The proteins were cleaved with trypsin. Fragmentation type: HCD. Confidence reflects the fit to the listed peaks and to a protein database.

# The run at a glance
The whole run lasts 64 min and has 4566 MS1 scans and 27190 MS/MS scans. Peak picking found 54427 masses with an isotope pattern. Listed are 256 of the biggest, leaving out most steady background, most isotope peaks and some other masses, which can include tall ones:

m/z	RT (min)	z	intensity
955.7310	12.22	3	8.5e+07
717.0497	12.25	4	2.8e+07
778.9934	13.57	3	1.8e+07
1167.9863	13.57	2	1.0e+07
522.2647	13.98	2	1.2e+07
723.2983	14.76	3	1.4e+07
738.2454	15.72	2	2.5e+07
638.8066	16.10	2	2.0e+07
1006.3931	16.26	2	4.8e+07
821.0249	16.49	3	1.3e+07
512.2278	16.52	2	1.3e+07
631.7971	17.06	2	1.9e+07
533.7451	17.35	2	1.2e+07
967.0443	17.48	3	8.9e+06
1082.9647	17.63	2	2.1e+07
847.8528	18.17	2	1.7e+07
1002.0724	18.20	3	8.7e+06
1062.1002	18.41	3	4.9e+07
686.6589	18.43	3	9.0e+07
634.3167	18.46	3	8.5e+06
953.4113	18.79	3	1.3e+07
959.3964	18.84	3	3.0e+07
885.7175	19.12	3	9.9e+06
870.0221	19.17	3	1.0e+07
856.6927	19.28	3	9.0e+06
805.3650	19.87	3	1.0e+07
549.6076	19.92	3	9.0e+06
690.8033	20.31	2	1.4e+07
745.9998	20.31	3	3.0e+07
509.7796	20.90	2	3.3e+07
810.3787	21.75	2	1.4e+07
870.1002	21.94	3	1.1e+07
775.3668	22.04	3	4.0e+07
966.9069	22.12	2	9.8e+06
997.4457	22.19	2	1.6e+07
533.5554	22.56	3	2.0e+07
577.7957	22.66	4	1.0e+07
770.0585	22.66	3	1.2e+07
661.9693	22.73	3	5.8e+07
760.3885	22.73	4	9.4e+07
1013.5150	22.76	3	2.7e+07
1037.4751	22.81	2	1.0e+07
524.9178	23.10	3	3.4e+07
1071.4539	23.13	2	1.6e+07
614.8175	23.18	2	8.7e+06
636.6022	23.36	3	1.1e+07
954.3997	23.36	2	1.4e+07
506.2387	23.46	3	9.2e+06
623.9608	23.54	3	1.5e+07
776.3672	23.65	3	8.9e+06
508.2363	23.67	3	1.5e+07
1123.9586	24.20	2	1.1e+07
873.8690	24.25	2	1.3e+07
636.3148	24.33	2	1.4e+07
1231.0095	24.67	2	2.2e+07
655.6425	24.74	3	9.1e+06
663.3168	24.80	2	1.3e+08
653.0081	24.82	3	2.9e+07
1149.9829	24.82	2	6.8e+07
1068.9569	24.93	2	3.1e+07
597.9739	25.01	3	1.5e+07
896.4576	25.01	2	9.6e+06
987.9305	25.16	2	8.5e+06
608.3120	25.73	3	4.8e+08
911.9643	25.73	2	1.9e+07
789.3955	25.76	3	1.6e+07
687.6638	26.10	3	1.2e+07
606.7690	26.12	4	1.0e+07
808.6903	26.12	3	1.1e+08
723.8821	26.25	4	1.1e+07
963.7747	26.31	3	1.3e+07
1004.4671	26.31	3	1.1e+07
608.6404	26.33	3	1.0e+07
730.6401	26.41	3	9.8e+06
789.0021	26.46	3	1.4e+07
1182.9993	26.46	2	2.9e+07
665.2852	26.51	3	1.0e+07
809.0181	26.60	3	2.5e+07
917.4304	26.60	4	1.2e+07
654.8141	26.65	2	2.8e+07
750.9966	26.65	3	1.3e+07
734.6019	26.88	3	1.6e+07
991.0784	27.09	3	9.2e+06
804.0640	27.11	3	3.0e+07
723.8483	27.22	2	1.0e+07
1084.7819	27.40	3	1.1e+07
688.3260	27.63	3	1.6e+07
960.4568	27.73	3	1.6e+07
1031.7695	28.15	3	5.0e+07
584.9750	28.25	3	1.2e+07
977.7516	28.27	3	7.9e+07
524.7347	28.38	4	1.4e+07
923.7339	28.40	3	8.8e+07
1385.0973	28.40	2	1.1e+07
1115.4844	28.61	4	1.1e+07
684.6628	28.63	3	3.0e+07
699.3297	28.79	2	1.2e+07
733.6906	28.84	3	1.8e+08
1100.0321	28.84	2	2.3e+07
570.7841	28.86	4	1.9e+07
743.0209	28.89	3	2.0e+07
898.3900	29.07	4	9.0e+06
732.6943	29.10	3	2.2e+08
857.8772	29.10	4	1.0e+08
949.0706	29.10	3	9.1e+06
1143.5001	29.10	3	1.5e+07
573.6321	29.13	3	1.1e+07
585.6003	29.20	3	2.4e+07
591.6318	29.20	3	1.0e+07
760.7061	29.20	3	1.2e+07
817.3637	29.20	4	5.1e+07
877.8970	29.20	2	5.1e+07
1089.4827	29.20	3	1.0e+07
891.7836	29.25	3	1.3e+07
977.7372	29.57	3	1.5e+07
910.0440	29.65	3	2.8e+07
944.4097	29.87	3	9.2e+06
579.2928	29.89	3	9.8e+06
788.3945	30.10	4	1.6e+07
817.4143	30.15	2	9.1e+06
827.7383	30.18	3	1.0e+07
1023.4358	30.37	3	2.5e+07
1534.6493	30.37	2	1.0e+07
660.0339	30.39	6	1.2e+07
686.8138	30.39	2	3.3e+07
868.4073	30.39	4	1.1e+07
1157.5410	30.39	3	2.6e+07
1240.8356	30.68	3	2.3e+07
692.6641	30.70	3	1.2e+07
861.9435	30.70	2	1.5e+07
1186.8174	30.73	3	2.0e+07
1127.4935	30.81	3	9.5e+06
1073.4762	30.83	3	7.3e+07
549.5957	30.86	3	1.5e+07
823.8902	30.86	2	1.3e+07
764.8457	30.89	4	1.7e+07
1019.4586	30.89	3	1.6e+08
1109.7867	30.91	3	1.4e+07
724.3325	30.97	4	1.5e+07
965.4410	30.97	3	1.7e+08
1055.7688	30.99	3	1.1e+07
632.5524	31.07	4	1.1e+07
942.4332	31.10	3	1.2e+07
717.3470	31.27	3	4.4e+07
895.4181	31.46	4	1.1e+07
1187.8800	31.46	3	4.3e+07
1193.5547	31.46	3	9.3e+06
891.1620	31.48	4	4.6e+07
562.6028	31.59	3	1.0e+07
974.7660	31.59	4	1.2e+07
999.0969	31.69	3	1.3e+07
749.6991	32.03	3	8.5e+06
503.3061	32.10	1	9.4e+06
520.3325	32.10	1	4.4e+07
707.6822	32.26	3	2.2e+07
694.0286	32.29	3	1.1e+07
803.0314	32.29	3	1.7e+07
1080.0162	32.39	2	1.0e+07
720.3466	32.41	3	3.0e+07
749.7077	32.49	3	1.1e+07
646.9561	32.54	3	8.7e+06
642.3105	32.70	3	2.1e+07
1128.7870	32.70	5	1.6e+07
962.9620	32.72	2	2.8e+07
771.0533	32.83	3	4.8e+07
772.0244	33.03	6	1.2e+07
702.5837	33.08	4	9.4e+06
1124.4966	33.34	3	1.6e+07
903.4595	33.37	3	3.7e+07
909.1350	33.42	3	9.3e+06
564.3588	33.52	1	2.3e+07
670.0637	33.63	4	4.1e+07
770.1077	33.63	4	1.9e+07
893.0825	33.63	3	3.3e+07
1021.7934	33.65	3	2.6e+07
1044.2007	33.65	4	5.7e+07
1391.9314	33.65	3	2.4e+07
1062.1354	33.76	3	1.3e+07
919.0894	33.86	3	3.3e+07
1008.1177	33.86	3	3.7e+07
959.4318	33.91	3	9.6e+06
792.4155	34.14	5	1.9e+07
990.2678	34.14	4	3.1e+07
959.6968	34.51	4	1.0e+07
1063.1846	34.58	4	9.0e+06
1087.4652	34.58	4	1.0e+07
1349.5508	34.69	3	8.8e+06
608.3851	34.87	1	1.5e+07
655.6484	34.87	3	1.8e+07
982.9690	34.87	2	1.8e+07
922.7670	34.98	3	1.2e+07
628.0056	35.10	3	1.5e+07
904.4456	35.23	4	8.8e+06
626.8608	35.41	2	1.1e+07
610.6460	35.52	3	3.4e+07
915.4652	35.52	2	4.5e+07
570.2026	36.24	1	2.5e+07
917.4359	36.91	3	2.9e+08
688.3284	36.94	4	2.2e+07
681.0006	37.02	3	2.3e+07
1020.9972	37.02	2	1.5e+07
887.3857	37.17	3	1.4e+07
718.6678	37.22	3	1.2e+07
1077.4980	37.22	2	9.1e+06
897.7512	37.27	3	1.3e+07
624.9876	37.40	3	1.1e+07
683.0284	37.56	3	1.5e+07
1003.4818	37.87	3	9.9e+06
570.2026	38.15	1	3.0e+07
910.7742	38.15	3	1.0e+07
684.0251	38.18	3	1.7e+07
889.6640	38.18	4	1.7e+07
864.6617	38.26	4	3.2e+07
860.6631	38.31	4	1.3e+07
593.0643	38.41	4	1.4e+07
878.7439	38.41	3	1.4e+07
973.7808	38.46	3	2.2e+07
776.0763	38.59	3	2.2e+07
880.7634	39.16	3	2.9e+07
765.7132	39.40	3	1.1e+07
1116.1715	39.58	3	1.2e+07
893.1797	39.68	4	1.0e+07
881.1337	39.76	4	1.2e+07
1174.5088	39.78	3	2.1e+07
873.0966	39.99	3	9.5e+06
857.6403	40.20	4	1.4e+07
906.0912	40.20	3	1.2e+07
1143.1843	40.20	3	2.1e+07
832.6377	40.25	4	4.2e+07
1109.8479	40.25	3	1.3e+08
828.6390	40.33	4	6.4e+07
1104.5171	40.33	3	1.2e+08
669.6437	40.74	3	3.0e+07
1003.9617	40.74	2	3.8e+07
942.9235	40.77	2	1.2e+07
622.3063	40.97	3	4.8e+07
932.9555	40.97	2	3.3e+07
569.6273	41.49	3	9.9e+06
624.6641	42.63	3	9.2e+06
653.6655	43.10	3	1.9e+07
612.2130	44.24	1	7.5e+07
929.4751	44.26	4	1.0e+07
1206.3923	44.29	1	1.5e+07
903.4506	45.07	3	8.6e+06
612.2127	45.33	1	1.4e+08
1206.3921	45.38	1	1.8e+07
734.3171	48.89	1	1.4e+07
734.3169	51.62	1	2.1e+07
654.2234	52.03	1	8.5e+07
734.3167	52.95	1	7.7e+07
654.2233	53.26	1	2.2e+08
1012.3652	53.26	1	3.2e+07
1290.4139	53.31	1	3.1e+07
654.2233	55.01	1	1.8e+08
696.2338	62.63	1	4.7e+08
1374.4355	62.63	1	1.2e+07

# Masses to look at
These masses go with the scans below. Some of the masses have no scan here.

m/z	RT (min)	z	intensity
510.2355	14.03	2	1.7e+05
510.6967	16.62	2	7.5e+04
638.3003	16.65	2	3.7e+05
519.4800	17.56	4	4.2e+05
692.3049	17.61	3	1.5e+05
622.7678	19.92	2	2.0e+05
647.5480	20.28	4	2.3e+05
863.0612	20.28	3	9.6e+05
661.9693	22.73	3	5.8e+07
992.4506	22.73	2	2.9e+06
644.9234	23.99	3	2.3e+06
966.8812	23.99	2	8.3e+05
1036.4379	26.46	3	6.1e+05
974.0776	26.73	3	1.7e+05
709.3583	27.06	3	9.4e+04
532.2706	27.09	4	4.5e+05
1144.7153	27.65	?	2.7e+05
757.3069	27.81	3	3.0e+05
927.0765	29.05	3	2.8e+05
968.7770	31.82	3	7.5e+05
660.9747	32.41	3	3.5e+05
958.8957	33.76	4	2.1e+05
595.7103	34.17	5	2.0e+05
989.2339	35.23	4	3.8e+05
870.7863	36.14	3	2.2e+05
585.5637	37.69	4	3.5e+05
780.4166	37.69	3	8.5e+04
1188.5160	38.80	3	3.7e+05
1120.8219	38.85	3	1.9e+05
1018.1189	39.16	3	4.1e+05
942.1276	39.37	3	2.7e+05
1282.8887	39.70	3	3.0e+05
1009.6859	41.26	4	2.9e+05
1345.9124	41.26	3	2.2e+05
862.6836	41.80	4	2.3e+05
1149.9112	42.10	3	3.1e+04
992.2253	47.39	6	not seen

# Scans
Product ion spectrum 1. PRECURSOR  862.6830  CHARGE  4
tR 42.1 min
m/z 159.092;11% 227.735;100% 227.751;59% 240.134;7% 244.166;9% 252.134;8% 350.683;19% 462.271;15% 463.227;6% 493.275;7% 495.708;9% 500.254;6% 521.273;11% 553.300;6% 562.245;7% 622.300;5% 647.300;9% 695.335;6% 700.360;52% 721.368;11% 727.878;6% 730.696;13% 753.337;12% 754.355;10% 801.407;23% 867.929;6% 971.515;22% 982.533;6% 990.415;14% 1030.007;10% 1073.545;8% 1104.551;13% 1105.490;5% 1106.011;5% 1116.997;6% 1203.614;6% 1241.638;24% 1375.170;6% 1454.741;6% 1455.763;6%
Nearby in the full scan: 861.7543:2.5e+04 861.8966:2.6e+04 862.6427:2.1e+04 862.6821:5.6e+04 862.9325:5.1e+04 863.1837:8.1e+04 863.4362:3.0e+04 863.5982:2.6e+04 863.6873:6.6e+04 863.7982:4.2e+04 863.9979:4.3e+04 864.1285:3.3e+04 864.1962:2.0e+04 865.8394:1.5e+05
Annotated peaks:
700.360: y6
350.683: y6²⁺
801.407: y7
971.515: y9
1454.741: y14
727.878: y14²⁺
622.300: b7
721.368: b8
1073.545: b12
1241.638: b14
240.134: internal PAA
252.134: internal PPG
462.271: internal PPAPV
521.273: internal PPGTPA
Hits: {"GAMPPAPVPPGTPAPPGPAAMMPDGTLGLTPPTTER": "low"}

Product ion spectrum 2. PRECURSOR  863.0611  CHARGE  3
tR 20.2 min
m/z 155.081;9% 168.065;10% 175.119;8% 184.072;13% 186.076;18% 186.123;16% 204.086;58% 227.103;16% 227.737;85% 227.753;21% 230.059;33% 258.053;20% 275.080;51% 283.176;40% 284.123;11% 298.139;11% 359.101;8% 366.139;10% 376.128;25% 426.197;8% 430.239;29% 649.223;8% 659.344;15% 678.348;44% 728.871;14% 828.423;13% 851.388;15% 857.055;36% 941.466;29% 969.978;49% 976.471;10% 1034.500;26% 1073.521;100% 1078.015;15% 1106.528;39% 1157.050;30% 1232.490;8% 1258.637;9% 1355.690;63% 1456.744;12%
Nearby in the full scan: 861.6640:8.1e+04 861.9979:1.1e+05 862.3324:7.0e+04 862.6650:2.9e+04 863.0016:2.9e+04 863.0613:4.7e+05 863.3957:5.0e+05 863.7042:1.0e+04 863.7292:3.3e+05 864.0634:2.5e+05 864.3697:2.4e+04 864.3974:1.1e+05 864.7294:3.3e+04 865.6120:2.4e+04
Annotated peaks:
175.119: y1
430.239: y4
659.344: y6
976.471: y9
1073.521: y10
1258.637: y12
1355.690: y13
678.348: y13²⁺
1456.744: y14
728.871: y14²⁺
828.423: y16²⁺
941.466: y18²⁺
969.978: y19²⁺
1034.500: y20²⁺
1078.015: y21²⁺
1106.528: y22²⁺
1157.050: y23²⁺
275.080: b2
376.128: b3
649.223: b6
1232.490: b12
258.053: b2-NH3
359.101: b3-NH3
857.055: p-H2O³⁺
155.081: internal GP
186.123: internal GK
227.103: internal PE
283.176: internal PGK
284.123: internal EGP
298.139: internal PEA
426.197: internal PEAQ
Hits: {"C[Carbamidomethyl]NTGSEGPEAQTPGKPSTETQPGTR": "very high"}

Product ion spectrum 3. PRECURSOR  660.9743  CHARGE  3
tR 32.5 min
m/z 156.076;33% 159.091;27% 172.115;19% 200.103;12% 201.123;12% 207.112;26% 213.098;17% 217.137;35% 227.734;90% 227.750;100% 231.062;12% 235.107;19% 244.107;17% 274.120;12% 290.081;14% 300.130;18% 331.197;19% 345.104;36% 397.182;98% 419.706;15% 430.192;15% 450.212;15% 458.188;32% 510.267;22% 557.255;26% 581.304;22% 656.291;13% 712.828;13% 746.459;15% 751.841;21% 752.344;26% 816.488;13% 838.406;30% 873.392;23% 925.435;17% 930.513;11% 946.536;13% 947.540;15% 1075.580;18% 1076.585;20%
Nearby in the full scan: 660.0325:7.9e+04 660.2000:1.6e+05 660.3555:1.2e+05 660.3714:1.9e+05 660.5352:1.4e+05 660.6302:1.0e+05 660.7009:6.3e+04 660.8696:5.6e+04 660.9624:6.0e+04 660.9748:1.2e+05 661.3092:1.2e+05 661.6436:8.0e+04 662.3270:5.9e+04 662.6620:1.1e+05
Annotated peaks:
156.076: y1
213.098: y2
300.130: y3
397.182: y4
510.267: y5
581.304: y6
656.291: y12²⁺
712.828: y13²⁺
231.062: b2
345.104: b4
458.188: b5
557.255: b6
838.406: y16-H2O²⁺
430.192: a5
Hits: {"DDGGIVIC[Carbamidomethyl]EAQNQALPSGH": "very high"}

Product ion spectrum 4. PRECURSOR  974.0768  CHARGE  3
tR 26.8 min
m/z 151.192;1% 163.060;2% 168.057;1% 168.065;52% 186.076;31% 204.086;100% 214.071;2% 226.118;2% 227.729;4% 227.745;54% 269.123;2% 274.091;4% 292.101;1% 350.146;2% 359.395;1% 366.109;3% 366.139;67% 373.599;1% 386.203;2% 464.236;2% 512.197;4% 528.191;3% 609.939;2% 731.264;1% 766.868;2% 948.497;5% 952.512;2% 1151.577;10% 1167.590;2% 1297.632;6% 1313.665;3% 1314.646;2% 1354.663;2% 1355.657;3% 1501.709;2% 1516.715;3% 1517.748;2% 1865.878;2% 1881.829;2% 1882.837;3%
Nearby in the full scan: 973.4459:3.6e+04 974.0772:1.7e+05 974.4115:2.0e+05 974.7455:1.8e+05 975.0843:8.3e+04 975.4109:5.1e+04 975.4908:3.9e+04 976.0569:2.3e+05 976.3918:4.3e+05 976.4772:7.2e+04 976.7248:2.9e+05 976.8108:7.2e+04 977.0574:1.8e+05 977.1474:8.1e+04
Annotated peaks:
464.236: y3
386.203: b4
269.123: b3-H2O
168.065: ox HexNAc-2H2O
186.076: ox HexNAc-H2O
204.086: ox HexNAc
366.139: ox HexHexNAc
512.197: ox HexHexNAcFuc
528.191: ox Hex2HexNAc
948.497: Y0
1151.577: Y1
1297.632: Y1+Fuc
1354.663: Y2
1516.715: Y3
1355.657: Y2 13C
Hits: {"NATVVWMK plus an N-glycan near 1972 Da; its composition is open": "high"}

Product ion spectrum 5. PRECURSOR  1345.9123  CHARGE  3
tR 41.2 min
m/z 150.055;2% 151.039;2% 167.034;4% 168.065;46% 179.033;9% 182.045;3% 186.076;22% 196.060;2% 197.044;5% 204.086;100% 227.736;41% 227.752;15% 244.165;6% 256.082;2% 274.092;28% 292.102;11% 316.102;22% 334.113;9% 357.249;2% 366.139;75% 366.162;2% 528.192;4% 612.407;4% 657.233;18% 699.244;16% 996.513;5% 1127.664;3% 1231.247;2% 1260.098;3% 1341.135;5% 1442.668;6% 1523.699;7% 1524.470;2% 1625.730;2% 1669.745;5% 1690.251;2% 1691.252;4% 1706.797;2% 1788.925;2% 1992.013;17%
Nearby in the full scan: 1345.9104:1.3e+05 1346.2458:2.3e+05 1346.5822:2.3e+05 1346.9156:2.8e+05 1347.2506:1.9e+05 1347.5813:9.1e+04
Annotated peaks:
244.165: y2
357.249: y3
612.407: y6
1127.664: y11
168.065: ox HexNAc-2H2O
186.076: ox HexNAc-H2O
204.086: ox HexNAc
274.092: ox NeuAc-H2O
292.102: ox NeuAc
366.139: ox HexHexNAc
528.192: ox Hex2HexNAc
657.233: ox HexHexNAcNeuAc
996.513: Y1²⁺
1260.098: Y4²⁺
1341.135: Y5²⁺
1788.925: Y0
1992.013: Y1
Hits: {"LDNTSMSTVIDGVVLPK carrying about 2247 Da of N-glycan of unsettled composition": "high"}

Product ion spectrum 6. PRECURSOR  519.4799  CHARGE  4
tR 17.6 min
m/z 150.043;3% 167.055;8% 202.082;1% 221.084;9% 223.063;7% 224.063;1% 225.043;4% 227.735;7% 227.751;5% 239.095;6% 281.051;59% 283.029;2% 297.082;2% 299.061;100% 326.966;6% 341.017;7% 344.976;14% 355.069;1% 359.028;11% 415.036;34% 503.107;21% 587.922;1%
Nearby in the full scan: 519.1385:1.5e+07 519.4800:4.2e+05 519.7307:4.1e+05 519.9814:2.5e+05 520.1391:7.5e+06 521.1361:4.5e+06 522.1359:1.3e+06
Annotated peaks:
202.082: b2
Hits: {"SNLGADAPHQNGEC[Carbamidomethyl]HPNEK": "low"}

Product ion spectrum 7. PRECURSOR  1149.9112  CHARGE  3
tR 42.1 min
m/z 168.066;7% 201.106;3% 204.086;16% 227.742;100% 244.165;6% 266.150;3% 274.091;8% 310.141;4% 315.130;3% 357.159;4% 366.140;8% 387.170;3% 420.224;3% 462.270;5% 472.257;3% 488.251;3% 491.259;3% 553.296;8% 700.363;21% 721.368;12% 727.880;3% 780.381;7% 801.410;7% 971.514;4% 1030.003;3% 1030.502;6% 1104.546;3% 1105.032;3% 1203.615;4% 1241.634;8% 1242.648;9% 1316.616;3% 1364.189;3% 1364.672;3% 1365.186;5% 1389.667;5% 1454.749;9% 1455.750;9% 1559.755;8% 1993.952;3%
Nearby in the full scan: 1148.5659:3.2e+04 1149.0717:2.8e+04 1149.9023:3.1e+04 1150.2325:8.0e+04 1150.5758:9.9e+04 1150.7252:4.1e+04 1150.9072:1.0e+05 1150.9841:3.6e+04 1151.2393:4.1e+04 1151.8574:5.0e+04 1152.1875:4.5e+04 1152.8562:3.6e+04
Annotated peaks:
700.363: y6
801.410: y7
971.514: y9
1454.749: y14
727.880: y14²⁺
1364.189: y28²⁺
357.159: b4
721.368: b8
1241.634: b14
1993.952: b22
488.251: y4-H2O
266.150: internal PPA
420.224: internal PAPPG
462.270: internal PPAPV
491.259: internal PPGPAA
1242.648: b14 13C
1455.750: y14 13C
Hits: {"GAMPPAPVPPGTPAPPGPAAMMPDGTLGLTPPTTER": "low"}

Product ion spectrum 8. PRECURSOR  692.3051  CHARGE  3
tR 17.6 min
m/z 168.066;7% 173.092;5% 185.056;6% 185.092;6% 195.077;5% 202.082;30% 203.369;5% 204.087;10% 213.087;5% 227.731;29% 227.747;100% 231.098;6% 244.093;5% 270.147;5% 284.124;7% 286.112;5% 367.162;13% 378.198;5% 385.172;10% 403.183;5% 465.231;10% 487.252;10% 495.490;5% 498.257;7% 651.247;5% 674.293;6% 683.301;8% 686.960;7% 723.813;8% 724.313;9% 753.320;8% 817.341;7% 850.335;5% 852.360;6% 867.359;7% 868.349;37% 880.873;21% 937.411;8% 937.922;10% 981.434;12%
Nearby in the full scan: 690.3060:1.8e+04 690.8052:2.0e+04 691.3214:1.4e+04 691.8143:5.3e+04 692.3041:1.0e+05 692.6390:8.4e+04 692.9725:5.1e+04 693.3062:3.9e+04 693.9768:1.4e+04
Annotated peaks:
487.252: y4
723.813: y12²⁺
852.360: y15²⁺
880.873: y16²⁺
937.411: y17²⁺
202.082: b2
185.056: b2-NH3
724.313: y12²⁺ 13C
Hits: {"SNLGADAPHQNGEC[Carbamidomethyl]HPNEK": "high"}

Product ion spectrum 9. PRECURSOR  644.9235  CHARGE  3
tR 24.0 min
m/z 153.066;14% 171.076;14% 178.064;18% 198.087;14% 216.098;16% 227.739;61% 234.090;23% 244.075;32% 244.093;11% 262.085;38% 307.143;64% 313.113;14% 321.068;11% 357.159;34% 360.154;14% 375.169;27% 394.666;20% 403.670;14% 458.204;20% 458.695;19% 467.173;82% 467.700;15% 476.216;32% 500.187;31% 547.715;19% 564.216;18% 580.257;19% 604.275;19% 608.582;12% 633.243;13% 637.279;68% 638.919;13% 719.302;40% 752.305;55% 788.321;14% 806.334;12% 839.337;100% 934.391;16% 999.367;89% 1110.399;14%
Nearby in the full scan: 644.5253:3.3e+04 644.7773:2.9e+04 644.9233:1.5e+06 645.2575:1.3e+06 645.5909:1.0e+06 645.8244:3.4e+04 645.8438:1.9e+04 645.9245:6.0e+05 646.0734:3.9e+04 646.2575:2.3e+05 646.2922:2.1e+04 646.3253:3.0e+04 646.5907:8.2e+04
Annotated peaks:
307.143: y2
467.173: y3
234.090: y3²⁺
580.257: y4
637.279: y5
752.305: y6
839.337: y7
999.367: y8
500.187: y8²⁺
564.216: y9²⁺
262.085: b2
375.169: b3
476.216: b4
604.275: b5
719.302: b6
806.334: b7
934.391: b8
1110.399: y9-NH3
244.075: b2-H2O
357.159: b3-H2O
458.204: b4-H2O
788.321: b7-H2O
638.919: p-H2O³⁺
198.087: internal SQ-H2O
216.098: internal SQ
244.093: internal QD
321.068: internal C[Carbamidomethyl]C[Carbamidomethyl]
Hits: {"C[Carbamidomethyl]TLTQDSQC[Carbamidomethyl]SDGLC[Carbamidomethyl]C[Carbamidomethyl]K": "very high"}

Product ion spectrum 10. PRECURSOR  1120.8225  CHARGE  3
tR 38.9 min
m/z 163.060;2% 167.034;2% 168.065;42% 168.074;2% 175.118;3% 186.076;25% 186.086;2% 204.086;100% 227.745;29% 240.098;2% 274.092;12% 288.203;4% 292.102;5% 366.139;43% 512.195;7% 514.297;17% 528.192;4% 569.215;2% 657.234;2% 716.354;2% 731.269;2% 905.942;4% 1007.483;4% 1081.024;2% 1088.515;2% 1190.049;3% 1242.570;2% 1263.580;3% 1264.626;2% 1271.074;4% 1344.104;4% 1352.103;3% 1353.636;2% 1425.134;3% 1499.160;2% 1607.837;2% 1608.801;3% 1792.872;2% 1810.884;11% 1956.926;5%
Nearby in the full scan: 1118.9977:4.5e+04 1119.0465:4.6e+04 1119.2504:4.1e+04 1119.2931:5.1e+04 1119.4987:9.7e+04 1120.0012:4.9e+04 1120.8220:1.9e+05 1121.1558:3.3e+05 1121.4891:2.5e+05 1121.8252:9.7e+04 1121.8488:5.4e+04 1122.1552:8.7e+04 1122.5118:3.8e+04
Annotated peaks:
175.118: y1
288.203: y2
514.297: y4
716.354: y6
240.098: b2-H2O
168.065: ox HexNAc-2H2O
186.076: ox HexNAc-H2O
204.086: ox HexNAc
366.139: ox HexHexNAc
512.195: ox HexHexNAcFuc
528.192: ox Hex2HexNAc
905.942: Y1²⁺
1007.483: Y2²⁺
1088.515: Y3²⁺
1607.837: Y0
1810.884: Y1
1956.926: Y1+Fuc
Hits: {"EQLFFNLSDPELR with an N-glycan of about 1753 Da, composition not settled": "high"}

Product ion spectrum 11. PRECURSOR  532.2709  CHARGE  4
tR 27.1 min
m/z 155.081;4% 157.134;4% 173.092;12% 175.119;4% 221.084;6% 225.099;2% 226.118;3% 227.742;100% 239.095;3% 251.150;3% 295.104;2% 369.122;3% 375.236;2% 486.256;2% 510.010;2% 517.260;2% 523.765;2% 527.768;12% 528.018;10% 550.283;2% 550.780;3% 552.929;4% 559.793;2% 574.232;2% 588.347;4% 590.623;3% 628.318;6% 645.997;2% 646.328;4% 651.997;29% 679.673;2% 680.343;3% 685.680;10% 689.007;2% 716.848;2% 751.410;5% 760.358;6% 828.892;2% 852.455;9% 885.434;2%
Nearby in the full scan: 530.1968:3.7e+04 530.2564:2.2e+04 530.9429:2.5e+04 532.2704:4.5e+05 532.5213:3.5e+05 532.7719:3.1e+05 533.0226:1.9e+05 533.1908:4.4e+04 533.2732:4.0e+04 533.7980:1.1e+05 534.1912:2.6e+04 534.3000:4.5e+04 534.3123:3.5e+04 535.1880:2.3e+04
Annotated peaks:
175.119: y1
375.236: y3
588.347: y5
751.410: y6
852.455: y7
716.848: y12²⁺
760.358: y13²⁺
828.892: y14²⁺
552.929: y14³⁺
885.434: y15²⁺
590.623: y15³⁺
628.318: y16³⁺
651.997: y17³⁺
685.680: y18³⁺
173.092: b2
486.256: y8-H2O²⁺
550.283: y9-H2O²⁺
550.780: y9-NH3²⁺
155.081: b2-H2O
226.118: b3-H2O
527.768: p-H2O⁴⁺
528.018: p-NH3⁴⁺
225.099: internal HS
251.150: internal LH
Hits: {"ATALLHSAEDQHTYNVTVR": "very high"}

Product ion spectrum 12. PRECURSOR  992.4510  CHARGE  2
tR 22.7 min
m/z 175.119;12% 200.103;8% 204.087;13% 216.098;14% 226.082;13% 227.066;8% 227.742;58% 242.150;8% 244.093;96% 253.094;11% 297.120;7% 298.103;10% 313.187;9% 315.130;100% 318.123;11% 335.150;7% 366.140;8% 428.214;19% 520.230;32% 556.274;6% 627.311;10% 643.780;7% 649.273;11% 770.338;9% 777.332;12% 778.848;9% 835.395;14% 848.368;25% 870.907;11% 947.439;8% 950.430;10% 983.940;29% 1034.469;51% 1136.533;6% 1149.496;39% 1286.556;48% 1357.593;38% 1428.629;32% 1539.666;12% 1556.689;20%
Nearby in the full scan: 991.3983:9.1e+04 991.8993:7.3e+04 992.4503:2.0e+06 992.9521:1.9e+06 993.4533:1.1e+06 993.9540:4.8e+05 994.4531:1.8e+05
Annotated peaks:
175.119: y1
335.150: y2
520.230: y4
649.273: y5
777.332: y6
848.368: y7
947.439: y8
1034.469: y9
1149.496: y10
1286.556: y11
643.780: y11²⁺
1357.593: y12
1428.629: y13
1556.689: y14
778.848: y14²⁺
870.907: y16²⁺
244.093: b2
315.130: b3
428.214: b4
556.274: b5
627.311: b6
950.430: b9
1136.533: b11
318.123: y2-NH3
1539.666: y14-NH3
770.338: y14-NH3²⁺
226.082: b2-H2O
227.066: b2-NH3
297.120: b3-H2O
298.103: b3-NH3
216.098: a2
983.940: p-NH3²⁺
200.103: internal QA
242.150: internal IQ
253.094: internal HD
313.187: internal AIQ
Hits: {"NEAIQAAHDSVAQEGQC[Carbamidomethyl]R": "very high"}

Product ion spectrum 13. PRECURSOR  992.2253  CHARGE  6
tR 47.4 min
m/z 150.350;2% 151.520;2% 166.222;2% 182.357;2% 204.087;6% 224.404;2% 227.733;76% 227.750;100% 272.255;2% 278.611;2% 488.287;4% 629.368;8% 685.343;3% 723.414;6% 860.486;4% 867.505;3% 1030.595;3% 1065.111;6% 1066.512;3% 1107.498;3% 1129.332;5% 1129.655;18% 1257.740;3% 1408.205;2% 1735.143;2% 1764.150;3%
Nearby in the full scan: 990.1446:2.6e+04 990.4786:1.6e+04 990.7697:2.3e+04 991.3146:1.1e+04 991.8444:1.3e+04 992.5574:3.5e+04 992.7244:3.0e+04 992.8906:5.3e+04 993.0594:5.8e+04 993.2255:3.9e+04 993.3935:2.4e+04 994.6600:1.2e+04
Annotated peaks: none
Hits: no reliable match

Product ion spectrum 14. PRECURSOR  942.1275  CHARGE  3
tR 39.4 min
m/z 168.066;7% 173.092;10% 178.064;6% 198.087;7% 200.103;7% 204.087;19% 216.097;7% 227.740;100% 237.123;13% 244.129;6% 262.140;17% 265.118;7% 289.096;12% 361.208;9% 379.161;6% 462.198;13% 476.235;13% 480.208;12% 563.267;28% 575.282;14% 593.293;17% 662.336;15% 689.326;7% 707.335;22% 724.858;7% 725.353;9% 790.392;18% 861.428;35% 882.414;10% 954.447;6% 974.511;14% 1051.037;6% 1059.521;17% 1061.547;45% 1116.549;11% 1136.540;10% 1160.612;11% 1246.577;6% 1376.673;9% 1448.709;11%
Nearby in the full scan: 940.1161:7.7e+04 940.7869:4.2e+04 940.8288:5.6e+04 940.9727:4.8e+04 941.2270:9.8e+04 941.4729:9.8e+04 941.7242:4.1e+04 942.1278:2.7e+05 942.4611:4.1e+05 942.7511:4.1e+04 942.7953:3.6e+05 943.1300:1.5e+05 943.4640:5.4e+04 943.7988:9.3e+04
Annotated peaks:
262.140: y2
361.208: y3
476.235: y4
563.267: y5
662.336: y6
790.392: y7
861.428: y8
974.511: y9
1061.547: y10
1160.612: y11
1448.709: y13
724.858: y13²⁺
1059.521: y20²⁺
1116.549: y21²⁺
265.118: b2
379.161: b3
480.208: b4
593.293: b5
707.335: b6
1376.673: b13
244.129: y2-H2O
462.198: b4-H2O
575.282: b5-H2O
689.326: b6-H2O
237.123: a2
198.087: internal NT-H2O
200.103: internal AQ
216.097: internal NT
289.096: internal C[Carbamidomethyl]Q
725.353: y13²⁺ 13C
Hits: {"TYNTINPTDGSVIC[Carbamidomethyl]QVSLAQVSDVDK": "very high"}

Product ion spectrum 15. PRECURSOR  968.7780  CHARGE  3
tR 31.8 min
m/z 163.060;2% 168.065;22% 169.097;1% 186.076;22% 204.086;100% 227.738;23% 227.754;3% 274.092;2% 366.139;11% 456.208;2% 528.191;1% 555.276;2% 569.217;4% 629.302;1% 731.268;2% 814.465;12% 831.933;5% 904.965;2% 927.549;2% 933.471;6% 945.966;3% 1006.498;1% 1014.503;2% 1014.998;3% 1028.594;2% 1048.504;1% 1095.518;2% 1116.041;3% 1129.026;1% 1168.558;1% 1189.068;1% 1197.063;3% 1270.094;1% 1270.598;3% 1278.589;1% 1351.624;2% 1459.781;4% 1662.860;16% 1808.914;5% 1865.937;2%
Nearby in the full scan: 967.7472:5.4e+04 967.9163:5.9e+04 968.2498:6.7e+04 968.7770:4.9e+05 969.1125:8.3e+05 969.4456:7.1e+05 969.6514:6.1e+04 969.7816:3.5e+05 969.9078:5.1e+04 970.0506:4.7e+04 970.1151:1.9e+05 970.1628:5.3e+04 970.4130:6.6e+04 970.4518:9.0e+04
Annotated peaks:
814.465: y8
927.549: y9
1028.594: y10
169.097: b2-H2O
629.302: b6-NH3
168.065: ox HexNAc-2H2O
186.076: ox HexNAc-H2O
204.086: ox HexNAc
366.139: ox HexHexNAc
528.191: ox Hex2HexNAc
831.933: Y1²⁺
904.965: Y1+Fuc²⁺
933.471: Y2²⁺
1006.498: Y2+Fuc²⁺
1014.503: Y3²⁺
1095.518: Y4²⁺
1459.781: Y0
1662.860: Y1
1808.914: Y1+Fuc
1865.937: Y2
456.208: internal PASAE
555.276: internal PASAEV
1014.998: Y3²⁺ 13C
Hits: {"VSN[Glycan:HexNAc4Hex3Fuc1]MTLPASAEVLK": "high"}

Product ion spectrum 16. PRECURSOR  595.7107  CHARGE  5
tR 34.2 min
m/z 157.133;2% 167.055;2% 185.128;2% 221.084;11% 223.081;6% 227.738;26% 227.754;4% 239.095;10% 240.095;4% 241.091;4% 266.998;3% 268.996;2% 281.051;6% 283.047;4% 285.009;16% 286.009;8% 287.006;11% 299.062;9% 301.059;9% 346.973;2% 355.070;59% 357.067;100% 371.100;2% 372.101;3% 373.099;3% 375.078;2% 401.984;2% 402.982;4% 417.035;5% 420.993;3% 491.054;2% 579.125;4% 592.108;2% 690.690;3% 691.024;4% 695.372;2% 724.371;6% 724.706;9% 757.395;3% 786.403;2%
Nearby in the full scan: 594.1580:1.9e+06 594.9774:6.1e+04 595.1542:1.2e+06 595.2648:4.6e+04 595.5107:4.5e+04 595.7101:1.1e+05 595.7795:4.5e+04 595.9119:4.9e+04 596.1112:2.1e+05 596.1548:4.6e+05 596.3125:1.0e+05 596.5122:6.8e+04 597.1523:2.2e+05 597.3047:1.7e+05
Annotated peaks:
690.690: y20³⁺
724.371: y21³⁺
757.395: y22³⁺
786.403: y23³⁺
185.128: b2
157.133: a2
592.108: p-H2O⁵⁺
691.024: y20³⁺ 13C
724.706: y21³⁺ 13C
Hits: {"IAAAQYSVTGSAVARAVC[Carbamidomethyl]KATTHEVMGPK": "low"}

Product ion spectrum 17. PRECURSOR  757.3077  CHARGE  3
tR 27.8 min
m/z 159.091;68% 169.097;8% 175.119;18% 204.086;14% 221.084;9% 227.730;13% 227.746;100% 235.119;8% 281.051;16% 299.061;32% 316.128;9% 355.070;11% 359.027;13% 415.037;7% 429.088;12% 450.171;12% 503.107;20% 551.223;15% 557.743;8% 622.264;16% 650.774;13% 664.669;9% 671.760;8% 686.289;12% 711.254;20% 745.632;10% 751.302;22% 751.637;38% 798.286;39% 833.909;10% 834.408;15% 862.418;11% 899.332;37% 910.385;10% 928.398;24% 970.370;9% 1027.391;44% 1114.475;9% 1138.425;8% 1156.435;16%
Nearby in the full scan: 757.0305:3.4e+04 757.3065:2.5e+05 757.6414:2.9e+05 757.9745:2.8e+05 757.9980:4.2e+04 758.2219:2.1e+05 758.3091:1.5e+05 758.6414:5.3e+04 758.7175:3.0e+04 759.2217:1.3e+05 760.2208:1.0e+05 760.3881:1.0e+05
Annotated peaks:
175.119: y1
450.171: y3
551.223: y4
711.254: y5
798.286: y6
899.332: y7
970.370: y8
1027.391: y9
1156.435: y10
671.760: y11²⁺
928.398: b8
1114.475: b9
557.743: b9²⁺
622.264: b10²⁺
650.774: b11²⁺
686.289: b12²⁺
1138.425: y10-H2O
910.385: b8-H2O
751.302: p-H2O³⁺
751.637: p-NH3³⁺
235.119: internal PH
316.128: internal WE
159.091: immonium W
Hits: {"C[Carbamidomethyl]PPHSYSVWEGATSC[Carbamidomethyl]TC[Carbamidomethyl]DR": "very high"}

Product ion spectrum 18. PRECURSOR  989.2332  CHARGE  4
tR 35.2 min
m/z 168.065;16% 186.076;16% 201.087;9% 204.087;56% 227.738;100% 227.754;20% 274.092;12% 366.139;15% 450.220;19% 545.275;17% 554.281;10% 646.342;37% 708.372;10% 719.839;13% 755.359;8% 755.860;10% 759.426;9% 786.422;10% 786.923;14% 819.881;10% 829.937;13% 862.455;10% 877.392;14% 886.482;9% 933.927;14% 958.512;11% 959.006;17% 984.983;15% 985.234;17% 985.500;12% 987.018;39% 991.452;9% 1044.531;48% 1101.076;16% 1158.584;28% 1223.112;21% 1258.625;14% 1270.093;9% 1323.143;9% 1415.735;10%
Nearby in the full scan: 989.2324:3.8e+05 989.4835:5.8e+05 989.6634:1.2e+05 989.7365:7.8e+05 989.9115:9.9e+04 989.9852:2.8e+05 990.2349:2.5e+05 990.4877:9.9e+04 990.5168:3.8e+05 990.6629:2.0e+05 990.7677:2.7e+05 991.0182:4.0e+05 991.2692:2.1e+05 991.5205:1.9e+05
Annotated peaks:
450.220: y4
646.342: y6
759.426: y7
1415.735: y14
708.372: y14²⁺
786.422: y15²⁺
829.937: y16²⁺
886.482: y17²⁺
958.512: y19²⁺
987.018: y20²⁺
1044.531: y21²⁺
1101.076: y22²⁺
1158.584: y23²⁺
1223.112: y24²⁺
1258.625: y25²⁺
1323.143: y26²⁺
862.455: b7
554.281: b10²⁺
719.839: b13²⁺
755.359: b14²⁺
819.881: b15²⁺
877.392: b16²⁺
933.927: b17²⁺
991.452: b18²⁺
1270.093: b24²⁺
545.275: b10-H2O²⁺
984.983: p-NH3⁴⁺
201.087: internal AE
755.860: b14²⁺ 13C
786.923: y15²⁺ 13C
959.006: y19²⁺ 13C
985.234: p-NH3⁴⁺ 13C
Hits: {"LQQHQNLSASMAEAEDLDGGSLSRPQSSGSLLPVSSEK": "high"}

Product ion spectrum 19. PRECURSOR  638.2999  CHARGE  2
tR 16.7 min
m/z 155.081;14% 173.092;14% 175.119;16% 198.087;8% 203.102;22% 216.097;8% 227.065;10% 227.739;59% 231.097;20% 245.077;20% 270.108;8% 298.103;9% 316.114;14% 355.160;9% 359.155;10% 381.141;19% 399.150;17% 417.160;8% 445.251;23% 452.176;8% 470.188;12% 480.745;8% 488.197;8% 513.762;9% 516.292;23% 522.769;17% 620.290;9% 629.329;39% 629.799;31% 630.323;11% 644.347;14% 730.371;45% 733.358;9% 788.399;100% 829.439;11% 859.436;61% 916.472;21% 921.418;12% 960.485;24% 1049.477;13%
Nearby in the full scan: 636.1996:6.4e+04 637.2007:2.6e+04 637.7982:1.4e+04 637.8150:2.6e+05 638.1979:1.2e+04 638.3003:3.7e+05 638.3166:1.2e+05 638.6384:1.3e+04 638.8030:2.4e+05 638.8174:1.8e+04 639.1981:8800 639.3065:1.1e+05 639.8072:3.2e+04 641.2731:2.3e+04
Annotated peaks:
175.119: y1
445.251: y5
516.292: y6
644.347: y7
788.399: y9
859.436: y10
960.485: y11
480.745: y11²⁺
245.077: b2
316.114: b3
417.160: b4
488.197: b5
227.065: b2-H2O
298.103: b3-H2O
399.150: b4-H2O
470.188: b5-H2O
155.081: internal AT-H2O
173.092: internal AT
198.087: internal SQ-H2O
216.097: internal SQ
359.155: internal DATA
Hits: {"EDATAGSQAGGGVR": "very high"}

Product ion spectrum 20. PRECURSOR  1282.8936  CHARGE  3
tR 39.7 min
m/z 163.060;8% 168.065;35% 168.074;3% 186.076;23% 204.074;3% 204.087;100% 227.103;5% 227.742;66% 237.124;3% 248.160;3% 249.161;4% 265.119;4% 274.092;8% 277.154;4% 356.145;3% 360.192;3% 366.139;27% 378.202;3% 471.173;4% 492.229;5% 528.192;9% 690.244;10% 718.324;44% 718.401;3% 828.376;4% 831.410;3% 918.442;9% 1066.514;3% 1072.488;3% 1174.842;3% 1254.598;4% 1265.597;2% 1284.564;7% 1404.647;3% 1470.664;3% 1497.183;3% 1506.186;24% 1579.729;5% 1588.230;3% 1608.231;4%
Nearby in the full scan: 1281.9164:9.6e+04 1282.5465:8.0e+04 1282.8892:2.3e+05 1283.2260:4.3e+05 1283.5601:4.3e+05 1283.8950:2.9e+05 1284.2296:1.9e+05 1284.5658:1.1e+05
Annotated peaks:
248.160: y2
492.229: y4
718.324: y6
831.410: y7
918.442: y8
277.154: b2
378.202: b3
828.376: b7
360.192: b3-H2O
249.161: a2
168.065: ox HexNAc-2H2O
186.076: ox HexNAc-H2O
204.087: ox HexNAc
366.139: ox HexHexNAc
528.192: ox Hex2HexNAc
1404.647: Y0²⁺
1506.186: Y1²⁺
227.103: internal PE
237.124: internal YT-CO
265.119: internal YT
356.145: internal PEE
471.173: internal PEED
Hits: {"IYTYADTPNDFQLSN[Glycan:HexNAc2Hex3Fuc1]FSLPEEDTK": "high"}

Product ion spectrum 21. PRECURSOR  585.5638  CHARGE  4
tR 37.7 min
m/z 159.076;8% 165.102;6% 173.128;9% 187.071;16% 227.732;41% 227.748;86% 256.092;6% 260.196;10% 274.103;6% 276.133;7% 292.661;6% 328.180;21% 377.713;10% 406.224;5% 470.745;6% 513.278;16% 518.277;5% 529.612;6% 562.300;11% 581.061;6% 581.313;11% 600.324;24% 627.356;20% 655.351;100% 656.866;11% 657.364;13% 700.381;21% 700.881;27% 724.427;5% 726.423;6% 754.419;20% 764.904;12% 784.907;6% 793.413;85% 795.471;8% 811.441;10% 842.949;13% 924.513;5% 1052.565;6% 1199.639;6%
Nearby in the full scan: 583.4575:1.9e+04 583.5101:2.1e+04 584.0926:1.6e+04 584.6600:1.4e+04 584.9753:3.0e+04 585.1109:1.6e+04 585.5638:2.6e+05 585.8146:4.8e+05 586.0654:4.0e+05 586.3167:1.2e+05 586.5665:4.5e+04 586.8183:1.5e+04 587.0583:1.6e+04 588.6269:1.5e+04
Annotated peaks:
260.196: y2
724.427: y6
795.471: y7
924.513: y8
1052.565: y9
1199.639: y10
600.324: y10²⁺
656.866: y11²⁺
700.381: y12²⁺
764.904: y13²⁺
793.413: y14²⁺
842.949: y15²⁺
562.300: y15³⁺
513.278: b4
292.661: b5²⁺
655.351: b6
328.180: b6²⁺
754.419: b7
377.713: b7²⁺
811.441: b8
406.224: b8²⁺
470.745: b9²⁺
518.277: y9-NH3²⁺
784.907: y14-NH3²⁺
627.356: a6
726.423: a7
581.061: p-H2O⁴⁺
159.076: internal GE-CO
187.071: internal GE
256.092: internal GES-H2O
274.103: internal GES
276.133: internal FQ
581.313: p-H2O⁴⁺ 13C
657.364: y11²⁺ 13C
700.881: y12²⁺ 13C
Hits: {"QRVEAAVGESLFQEAHEVVLK": "very high"}

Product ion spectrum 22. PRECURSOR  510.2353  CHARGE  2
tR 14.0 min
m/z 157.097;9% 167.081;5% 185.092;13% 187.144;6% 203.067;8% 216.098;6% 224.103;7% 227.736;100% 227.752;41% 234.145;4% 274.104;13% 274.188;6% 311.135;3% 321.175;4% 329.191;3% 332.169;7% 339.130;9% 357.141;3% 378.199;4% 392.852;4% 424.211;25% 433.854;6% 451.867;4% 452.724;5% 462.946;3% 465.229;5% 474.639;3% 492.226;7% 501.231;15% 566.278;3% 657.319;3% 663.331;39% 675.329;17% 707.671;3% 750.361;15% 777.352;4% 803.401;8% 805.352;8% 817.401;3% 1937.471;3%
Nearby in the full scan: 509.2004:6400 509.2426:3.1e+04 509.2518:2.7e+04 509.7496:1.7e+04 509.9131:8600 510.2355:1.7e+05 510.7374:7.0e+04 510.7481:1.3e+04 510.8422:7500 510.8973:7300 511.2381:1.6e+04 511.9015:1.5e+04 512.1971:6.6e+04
Annotated peaks:
234.145: y2
321.175: y3
378.199: y4
465.229: y5
566.278: y6
663.331: y7
332.169: y7²⁺
750.361: y8
424.211: y9²⁺
452.724: y10²⁺
357.141: b4
339.130: b4-H2O
501.231: p-H2O²⁺
Hits: {"DGPSPTSGSSK": "very high"}

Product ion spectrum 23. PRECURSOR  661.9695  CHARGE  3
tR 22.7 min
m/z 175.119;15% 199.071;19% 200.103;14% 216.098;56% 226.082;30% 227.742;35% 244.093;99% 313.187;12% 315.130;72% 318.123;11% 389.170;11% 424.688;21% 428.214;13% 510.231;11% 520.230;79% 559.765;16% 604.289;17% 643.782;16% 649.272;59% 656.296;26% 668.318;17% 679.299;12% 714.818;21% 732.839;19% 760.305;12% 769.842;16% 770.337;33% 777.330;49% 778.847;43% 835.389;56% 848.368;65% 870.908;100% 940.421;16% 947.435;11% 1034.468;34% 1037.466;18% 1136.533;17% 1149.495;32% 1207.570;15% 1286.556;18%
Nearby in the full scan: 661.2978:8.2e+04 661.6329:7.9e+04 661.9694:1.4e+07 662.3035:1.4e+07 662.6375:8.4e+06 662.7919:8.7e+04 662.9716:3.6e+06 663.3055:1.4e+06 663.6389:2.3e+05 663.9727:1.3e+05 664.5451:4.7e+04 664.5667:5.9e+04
Same neutral mass as scan 12, at another charge and at about the same time. The peaks in common include scan 12's y7, y8, y9, y10, y11, y11²⁺, y14²⁺ and y16²⁺.
Annotated peaks:
175.119: y1
520.230: y4
649.272: y5
777.330: y6
389.170: y6²⁺
848.368: y7
424.688: y7²⁺
947.435: y8
1034.468: y9
1149.495: y10
1286.556: y11
643.782: y11²⁺
679.299: y12²⁺
714.818: y13²⁺
778.847: y14²⁺
870.908: y16²⁺
244.093: b2
315.130: b3
428.214: b4
1037.466: b10
1136.533: b11
1207.570: b12
604.289: b12²⁺
668.318: b13²⁺
732.839: b14²⁺
318.123: y2-NH3
760.305: y6-NH3
769.842: y14-H2O²⁺
770.337: y14-NH3²⁺
226.082: b2-H2O
510.231: b10-H2O²⁺
559.765: b11-H2O²⁺
216.098: a2
656.296: p-NH3³⁺
200.103: internal QA
313.187: internal AIQ
Hits: {"NEAIQAAHDSVAQEGQC[Carbamidomethyl]R": "very high"}

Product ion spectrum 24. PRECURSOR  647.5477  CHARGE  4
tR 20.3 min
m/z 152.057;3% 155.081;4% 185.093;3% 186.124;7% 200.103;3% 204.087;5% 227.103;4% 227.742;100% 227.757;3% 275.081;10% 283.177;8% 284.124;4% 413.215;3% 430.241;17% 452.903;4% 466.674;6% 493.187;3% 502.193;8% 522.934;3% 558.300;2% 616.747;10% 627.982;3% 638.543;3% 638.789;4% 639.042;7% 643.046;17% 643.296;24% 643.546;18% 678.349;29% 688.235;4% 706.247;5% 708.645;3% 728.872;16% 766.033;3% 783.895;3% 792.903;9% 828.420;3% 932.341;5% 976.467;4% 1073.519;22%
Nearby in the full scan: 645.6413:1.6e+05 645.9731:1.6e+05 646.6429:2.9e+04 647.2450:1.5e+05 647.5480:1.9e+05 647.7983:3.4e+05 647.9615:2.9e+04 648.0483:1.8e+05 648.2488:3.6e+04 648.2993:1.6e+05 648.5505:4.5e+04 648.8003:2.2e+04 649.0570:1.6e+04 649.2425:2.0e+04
Same neutral mass as scan 2, at another charge and at about the same time. Recurring here: that scan's b2, y4, y9, y10, y13²⁺, y14²⁺ and y16²⁺.
Annotated peaks:
430.241: y4
558.300: y5
976.467: y9
1073.519: y10
678.349: y13²⁺
728.872: y14²⁺
792.903: y15²⁺
828.420: y16²⁺
627.982: y18³⁺
275.081: b2
706.247: b7
932.341: b9
413.215: y4-NH3
783.895: y15-H2O²⁺
688.235: b7-H2O
643.046: p-H2O⁴⁺
643.296: p-NH3⁴⁺
155.081: internal GP
185.093: internal PS
186.124: internal GK
200.103: internal AQ
227.103: internal PE
283.177: internal PGK
284.124: internal EGP
643.546: p-NH3⁴⁺ 13C
Hits: {"C[Carbamidomethyl]NTGSEGPEAQTPGKPSTETQPGTR": "high"}

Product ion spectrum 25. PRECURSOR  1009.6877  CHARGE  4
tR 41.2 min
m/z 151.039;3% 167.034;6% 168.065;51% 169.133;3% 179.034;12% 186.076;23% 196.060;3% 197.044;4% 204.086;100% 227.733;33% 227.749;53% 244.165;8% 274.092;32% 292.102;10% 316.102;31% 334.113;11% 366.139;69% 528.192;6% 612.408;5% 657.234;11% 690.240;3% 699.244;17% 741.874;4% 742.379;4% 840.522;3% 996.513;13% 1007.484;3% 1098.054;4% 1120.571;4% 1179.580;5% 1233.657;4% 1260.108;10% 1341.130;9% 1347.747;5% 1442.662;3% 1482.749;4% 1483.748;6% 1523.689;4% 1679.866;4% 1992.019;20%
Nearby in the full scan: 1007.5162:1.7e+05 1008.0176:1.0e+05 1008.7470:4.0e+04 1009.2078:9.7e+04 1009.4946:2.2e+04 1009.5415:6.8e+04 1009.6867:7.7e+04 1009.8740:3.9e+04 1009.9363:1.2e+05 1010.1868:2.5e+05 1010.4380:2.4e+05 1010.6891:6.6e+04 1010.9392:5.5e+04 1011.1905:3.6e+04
Annotated peaks: none
Hits: unassigned

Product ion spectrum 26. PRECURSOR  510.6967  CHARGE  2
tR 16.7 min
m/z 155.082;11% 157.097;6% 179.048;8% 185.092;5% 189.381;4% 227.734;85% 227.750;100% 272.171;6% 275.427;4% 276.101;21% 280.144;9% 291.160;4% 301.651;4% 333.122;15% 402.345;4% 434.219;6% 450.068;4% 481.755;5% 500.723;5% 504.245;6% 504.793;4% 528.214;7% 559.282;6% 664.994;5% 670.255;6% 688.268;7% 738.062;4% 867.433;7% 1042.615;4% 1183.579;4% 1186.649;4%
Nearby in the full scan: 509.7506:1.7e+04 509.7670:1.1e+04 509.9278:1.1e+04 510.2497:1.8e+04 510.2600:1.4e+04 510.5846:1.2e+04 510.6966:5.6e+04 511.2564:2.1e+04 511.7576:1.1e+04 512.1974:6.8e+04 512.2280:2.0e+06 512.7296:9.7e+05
Annotated peaks:
179.048: y1
276.101: y2
333.122: y3
688.268: b6
670.255: b6-H2O
Hits: {"QC[Carbamidomethyl]SPSQGPC[Carbamidomethyl]": "moderate"}

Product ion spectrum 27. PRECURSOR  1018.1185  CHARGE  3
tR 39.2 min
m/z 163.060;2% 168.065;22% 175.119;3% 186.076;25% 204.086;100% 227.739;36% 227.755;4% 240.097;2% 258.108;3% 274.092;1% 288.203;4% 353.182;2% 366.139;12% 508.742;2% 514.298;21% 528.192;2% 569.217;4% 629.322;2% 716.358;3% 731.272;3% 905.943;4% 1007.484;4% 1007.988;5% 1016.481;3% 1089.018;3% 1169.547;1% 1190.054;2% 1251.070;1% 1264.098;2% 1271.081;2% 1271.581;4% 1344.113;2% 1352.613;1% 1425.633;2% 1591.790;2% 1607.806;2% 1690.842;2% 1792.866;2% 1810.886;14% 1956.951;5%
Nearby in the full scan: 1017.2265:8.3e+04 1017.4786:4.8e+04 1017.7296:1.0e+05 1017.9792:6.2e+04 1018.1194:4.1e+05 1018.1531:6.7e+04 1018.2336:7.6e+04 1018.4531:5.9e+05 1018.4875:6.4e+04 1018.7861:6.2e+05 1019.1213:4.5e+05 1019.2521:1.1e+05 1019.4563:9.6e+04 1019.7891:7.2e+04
Annotated peaks:
175.119: y1
288.203: y2
514.298: y4
629.322: y5
716.358: y6
258.108: b2
240.097: b2-H2O
353.182: b3-H2O
168.065: ox HexNAc-2H2O
186.076: ox HexNAc-H2O
204.086: ox HexNAc
366.139: ox HexHexNAc
528.192: ox Hex2HexNAc
905.943: Y1²⁺
1007.484: Y2²⁺
1169.547: Y4²⁺
1607.806: Y0
1810.886: Y1
1956.951: Y1+Fuc
1007.988: Y2²⁺ 13C
Hits: {"EQLFFN[Glycan:HexNAc4Hex3Fuc1]LSDPELR": "high"}

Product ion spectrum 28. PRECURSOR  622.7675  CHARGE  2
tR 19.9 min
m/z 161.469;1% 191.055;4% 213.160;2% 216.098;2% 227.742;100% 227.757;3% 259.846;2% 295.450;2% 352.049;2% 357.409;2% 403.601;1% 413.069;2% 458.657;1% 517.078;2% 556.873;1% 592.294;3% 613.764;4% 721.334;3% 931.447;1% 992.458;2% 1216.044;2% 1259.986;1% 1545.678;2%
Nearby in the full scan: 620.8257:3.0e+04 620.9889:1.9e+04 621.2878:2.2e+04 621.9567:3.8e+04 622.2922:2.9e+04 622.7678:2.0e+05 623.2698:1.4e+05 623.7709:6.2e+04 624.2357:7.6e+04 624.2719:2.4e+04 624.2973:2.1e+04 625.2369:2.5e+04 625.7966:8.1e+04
Annotated peaks: none
Hits: none found

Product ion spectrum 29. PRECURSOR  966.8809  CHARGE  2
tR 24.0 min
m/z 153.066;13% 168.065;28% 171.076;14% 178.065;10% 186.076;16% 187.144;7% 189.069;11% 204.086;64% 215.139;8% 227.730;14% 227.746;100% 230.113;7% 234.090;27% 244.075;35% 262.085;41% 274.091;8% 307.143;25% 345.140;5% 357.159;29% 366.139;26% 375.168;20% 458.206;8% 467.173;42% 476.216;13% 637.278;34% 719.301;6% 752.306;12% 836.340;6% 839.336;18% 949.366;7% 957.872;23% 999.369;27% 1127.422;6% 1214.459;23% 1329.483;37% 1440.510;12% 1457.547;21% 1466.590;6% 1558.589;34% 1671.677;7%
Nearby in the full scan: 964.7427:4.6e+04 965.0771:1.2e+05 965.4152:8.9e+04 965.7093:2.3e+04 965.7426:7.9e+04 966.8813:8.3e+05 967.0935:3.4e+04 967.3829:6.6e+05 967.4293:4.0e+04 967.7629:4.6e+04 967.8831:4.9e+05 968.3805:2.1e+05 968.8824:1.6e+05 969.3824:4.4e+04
The same neutral mass as scan 9, in a different charge state and at about the same time. Recurring here: scan 9's b4, b6, y2, y3, y5, y6, y7 and y8.
Annotated peaks:
307.143: y2
467.173: y3
637.278: y5
752.306: y6
839.336: y7
999.369: y8
1127.422: y9
1214.459: y10
1329.483: y11
1457.547: y12
1558.589: y13
1671.677: y14
836.340: y14²⁺
262.085: b2
375.168: b3
476.216: b4
719.301: b6
1466.590: b13
1440.510: y12-NH3
244.075: b2-H2O
357.159: b3-H2O
458.206: b4-H2O
234.090: a2
957.872: p-H2O²⁺
187.144: internal TL-CO
215.139: internal TL
230.113: internal TQ
345.140: internal TQD
Hits: {"C[Carbamidomethyl]TLTQDSQC[Carbamidomethyl]SDGLC[Carbamidomethyl]C[Carbamidomethyl]K": "very high"}

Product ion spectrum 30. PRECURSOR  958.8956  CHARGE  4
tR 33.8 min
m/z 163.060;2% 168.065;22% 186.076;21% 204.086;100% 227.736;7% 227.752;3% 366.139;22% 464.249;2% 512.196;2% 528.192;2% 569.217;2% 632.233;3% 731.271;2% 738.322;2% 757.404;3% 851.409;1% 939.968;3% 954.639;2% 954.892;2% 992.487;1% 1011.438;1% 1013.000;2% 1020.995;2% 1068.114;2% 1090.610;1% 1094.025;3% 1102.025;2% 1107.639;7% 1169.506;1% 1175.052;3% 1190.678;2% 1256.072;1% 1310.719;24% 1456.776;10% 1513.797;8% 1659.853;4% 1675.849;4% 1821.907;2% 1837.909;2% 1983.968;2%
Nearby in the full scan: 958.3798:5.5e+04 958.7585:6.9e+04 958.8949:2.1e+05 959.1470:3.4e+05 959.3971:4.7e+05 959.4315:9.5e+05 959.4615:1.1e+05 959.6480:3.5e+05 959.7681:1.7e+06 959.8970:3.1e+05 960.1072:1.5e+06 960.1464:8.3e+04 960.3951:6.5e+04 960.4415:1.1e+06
Annotated peaks:
464.249: y4
738.322: y6
851.409: y7
1011.438: y8
1169.506: y10
632.233: b6
954.639: p-NH3⁴⁺
954.892: p-NH3⁴⁺ 13C
Hits: {"GAEC[Carbamidomethyl]DVPTNQC[Carbamidomethyl]IDVAC[Carbamidomethyl]SSHGTC[Carbamidomethyl]IMGTC[Carbamidomethyl]IC[Carbamidomethyl]NPGYK": "low"}

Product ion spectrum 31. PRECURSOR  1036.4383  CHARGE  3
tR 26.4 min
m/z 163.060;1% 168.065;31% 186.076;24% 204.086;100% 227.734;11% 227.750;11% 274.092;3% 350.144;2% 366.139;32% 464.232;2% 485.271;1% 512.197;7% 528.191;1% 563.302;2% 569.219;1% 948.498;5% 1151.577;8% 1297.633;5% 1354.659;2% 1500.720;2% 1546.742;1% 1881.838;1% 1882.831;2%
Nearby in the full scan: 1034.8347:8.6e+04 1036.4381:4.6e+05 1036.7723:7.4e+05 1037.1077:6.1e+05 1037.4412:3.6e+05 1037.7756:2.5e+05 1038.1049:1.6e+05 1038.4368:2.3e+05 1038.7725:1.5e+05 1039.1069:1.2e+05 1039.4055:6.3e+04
Annotated peaks:
464.232: y3
563.302: y4
485.271: b5
168.065: ox HexNAc-2H2O
186.076: ox HexNAc-H2O
204.086: ox HexNAc
366.139: ox HexHexNAc
512.197: ox HexHexNAcFuc
528.191: ox Hex2HexNAc
948.498: Y0
1151.577: Y1
1297.633: Y1+Fuc
1354.659: Y2
1500.720: Y2+Fuc
Hits: {"NATVVWMK plus an N-glycan near 2159 Da; its composition is open": "high"}

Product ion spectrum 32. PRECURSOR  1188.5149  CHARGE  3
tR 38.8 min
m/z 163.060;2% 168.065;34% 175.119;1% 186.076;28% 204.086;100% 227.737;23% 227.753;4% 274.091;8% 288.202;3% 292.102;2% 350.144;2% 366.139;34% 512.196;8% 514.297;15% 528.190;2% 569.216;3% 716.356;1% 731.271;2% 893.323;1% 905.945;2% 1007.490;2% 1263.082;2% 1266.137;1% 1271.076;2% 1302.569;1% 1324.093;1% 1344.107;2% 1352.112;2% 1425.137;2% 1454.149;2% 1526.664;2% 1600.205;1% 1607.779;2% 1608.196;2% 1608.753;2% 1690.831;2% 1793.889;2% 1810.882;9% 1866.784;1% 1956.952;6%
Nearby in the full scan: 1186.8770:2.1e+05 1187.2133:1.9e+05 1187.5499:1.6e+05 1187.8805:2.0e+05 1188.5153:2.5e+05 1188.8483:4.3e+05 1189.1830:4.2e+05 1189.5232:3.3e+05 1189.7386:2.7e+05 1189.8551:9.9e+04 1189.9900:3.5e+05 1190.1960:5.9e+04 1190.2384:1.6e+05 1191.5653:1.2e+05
Annotated peaks:
175.119: y1
288.202: y2
514.297: y4
716.356: y6
168.065: ox HexNAc-2H2O
186.076: ox HexNAc-H2O
204.086: ox HexNAc
366.139: ox HexHexNAc
512.196: ox HexHexNAcFuc
528.190: ox Hex2HexNAc
905.945: Y1²⁺
1007.490: Y2²⁺
1607.779: Y0
1810.882: Y1
1956.952: Y1+Fuc
Hits: {"EQLFFNLSDPELR plus an N-glycan near 1956 Da; its composition is open": "high"}

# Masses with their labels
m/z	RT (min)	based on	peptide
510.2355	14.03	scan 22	DGPSPTSGSSK
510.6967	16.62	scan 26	QC[Carbamidomethyl]SPSQGPC[Carbamidomethyl] (uncertain)
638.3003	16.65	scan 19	EDATAGSQAGGGVR
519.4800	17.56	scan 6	SNLGADAPHQNGEC[Carbamidomethyl]HPNEK (uncertain)
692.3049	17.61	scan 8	SNLGADAPHQNGEC[Carbamidomethyl]HPNEK
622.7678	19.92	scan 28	no label
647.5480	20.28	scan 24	C[Carbamidomethyl]NTGSEGPEAQTPGKPSTETQPGTR
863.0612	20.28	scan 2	C[Carbamidomethyl]NTGSEGPEAQTPGKPSTETQPGTR
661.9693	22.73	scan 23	NEAIQAAHDSVAQEGQC[Carbamidomethyl]R
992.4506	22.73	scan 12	NEAIQAAHDSVAQEGQC[Carbamidomethyl]R
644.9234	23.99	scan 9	C[Carbamidomethyl]TLTQDSQC[Carbamidomethyl]SDGLC[Carbamidomethyl]C[Carbamidomethyl]K
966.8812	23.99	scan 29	C[Carbamidomethyl]TLTQDSQC[Carbamidomethyl]SDGLC[Carbamidomethyl]C[Carbamidomethyl]K
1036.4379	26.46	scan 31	NATVVWMK with an N-glycan of about 2159 Da, composition not settled
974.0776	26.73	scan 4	NATVVWMK with an N-glycan of about 1972 Da, composition not settled
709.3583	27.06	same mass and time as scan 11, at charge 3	ATALLHSAEDQHTYNVTVR
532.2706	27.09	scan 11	ATALLHSAEDQHTYNVTVR
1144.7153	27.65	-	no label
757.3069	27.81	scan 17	C[Carbamidomethyl]PPHSYSVWEGATSC[Carbamidomethyl]TC[Carbamidomethyl]DR
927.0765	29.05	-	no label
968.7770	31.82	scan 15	VSN[Glycan:HexNAc4Hex3Fuc1]MTLPASAEVLK
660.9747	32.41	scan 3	DDGGIVIC[Carbamidomethyl]EAQNQALPSGH
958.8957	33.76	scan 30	GAEC[Carbamidomethyl]DVPTNQC[Carbamidomethyl]IDVAC[Carbamidomethyl]SSHGTC[Carbamidomethyl]IMGTC[Carbamidomethyl]IC[Carbamidomethyl]NPGYK (uncertain)
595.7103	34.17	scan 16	IAAAQYSVTGSAVARAVC[Carbamidomethyl]KATTHEVMGPK (uncertain)
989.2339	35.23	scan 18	LQQHQNLSASMAEAEDLDGGSLSRPQSSGSLLPVSSEK
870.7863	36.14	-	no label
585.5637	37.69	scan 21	QRVEAAVGESLFQEAHEVVLK
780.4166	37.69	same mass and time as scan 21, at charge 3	QRVEAAVGESLFQEAHEVVLK
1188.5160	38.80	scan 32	EQLFFNLSDPELR plus an N-glycan near 1956 Da; its composition is open
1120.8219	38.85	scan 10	EQLFFNLSDPELR with an N-glycan of about 1753 Da, composition not settled
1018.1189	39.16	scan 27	EQLFFN[Glycan:HexNAc4Hex3Fuc1]LSDPELR
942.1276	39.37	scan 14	TYNTINPTDGSVIC[Carbamidomethyl]QVSLAQVSDVDK
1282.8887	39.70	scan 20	IYTYADTPNDFQLSN[Glycan:HexNAc2Hex3Fuc1]FSLPEEDTK
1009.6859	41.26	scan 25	no label
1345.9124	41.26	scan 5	LDNTSMSTVIDGVVLPK plus an N-glycan near 2247 Da; its composition is open
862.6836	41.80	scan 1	GAMPPAPVPPGTPAPPGPAAMMPDGTLGLTPPTTER (uncertain)
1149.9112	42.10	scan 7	GAMPPAPVPPGTPAPPGPAAMMPDGTLGLTPPTTER (uncertain)
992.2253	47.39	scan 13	no label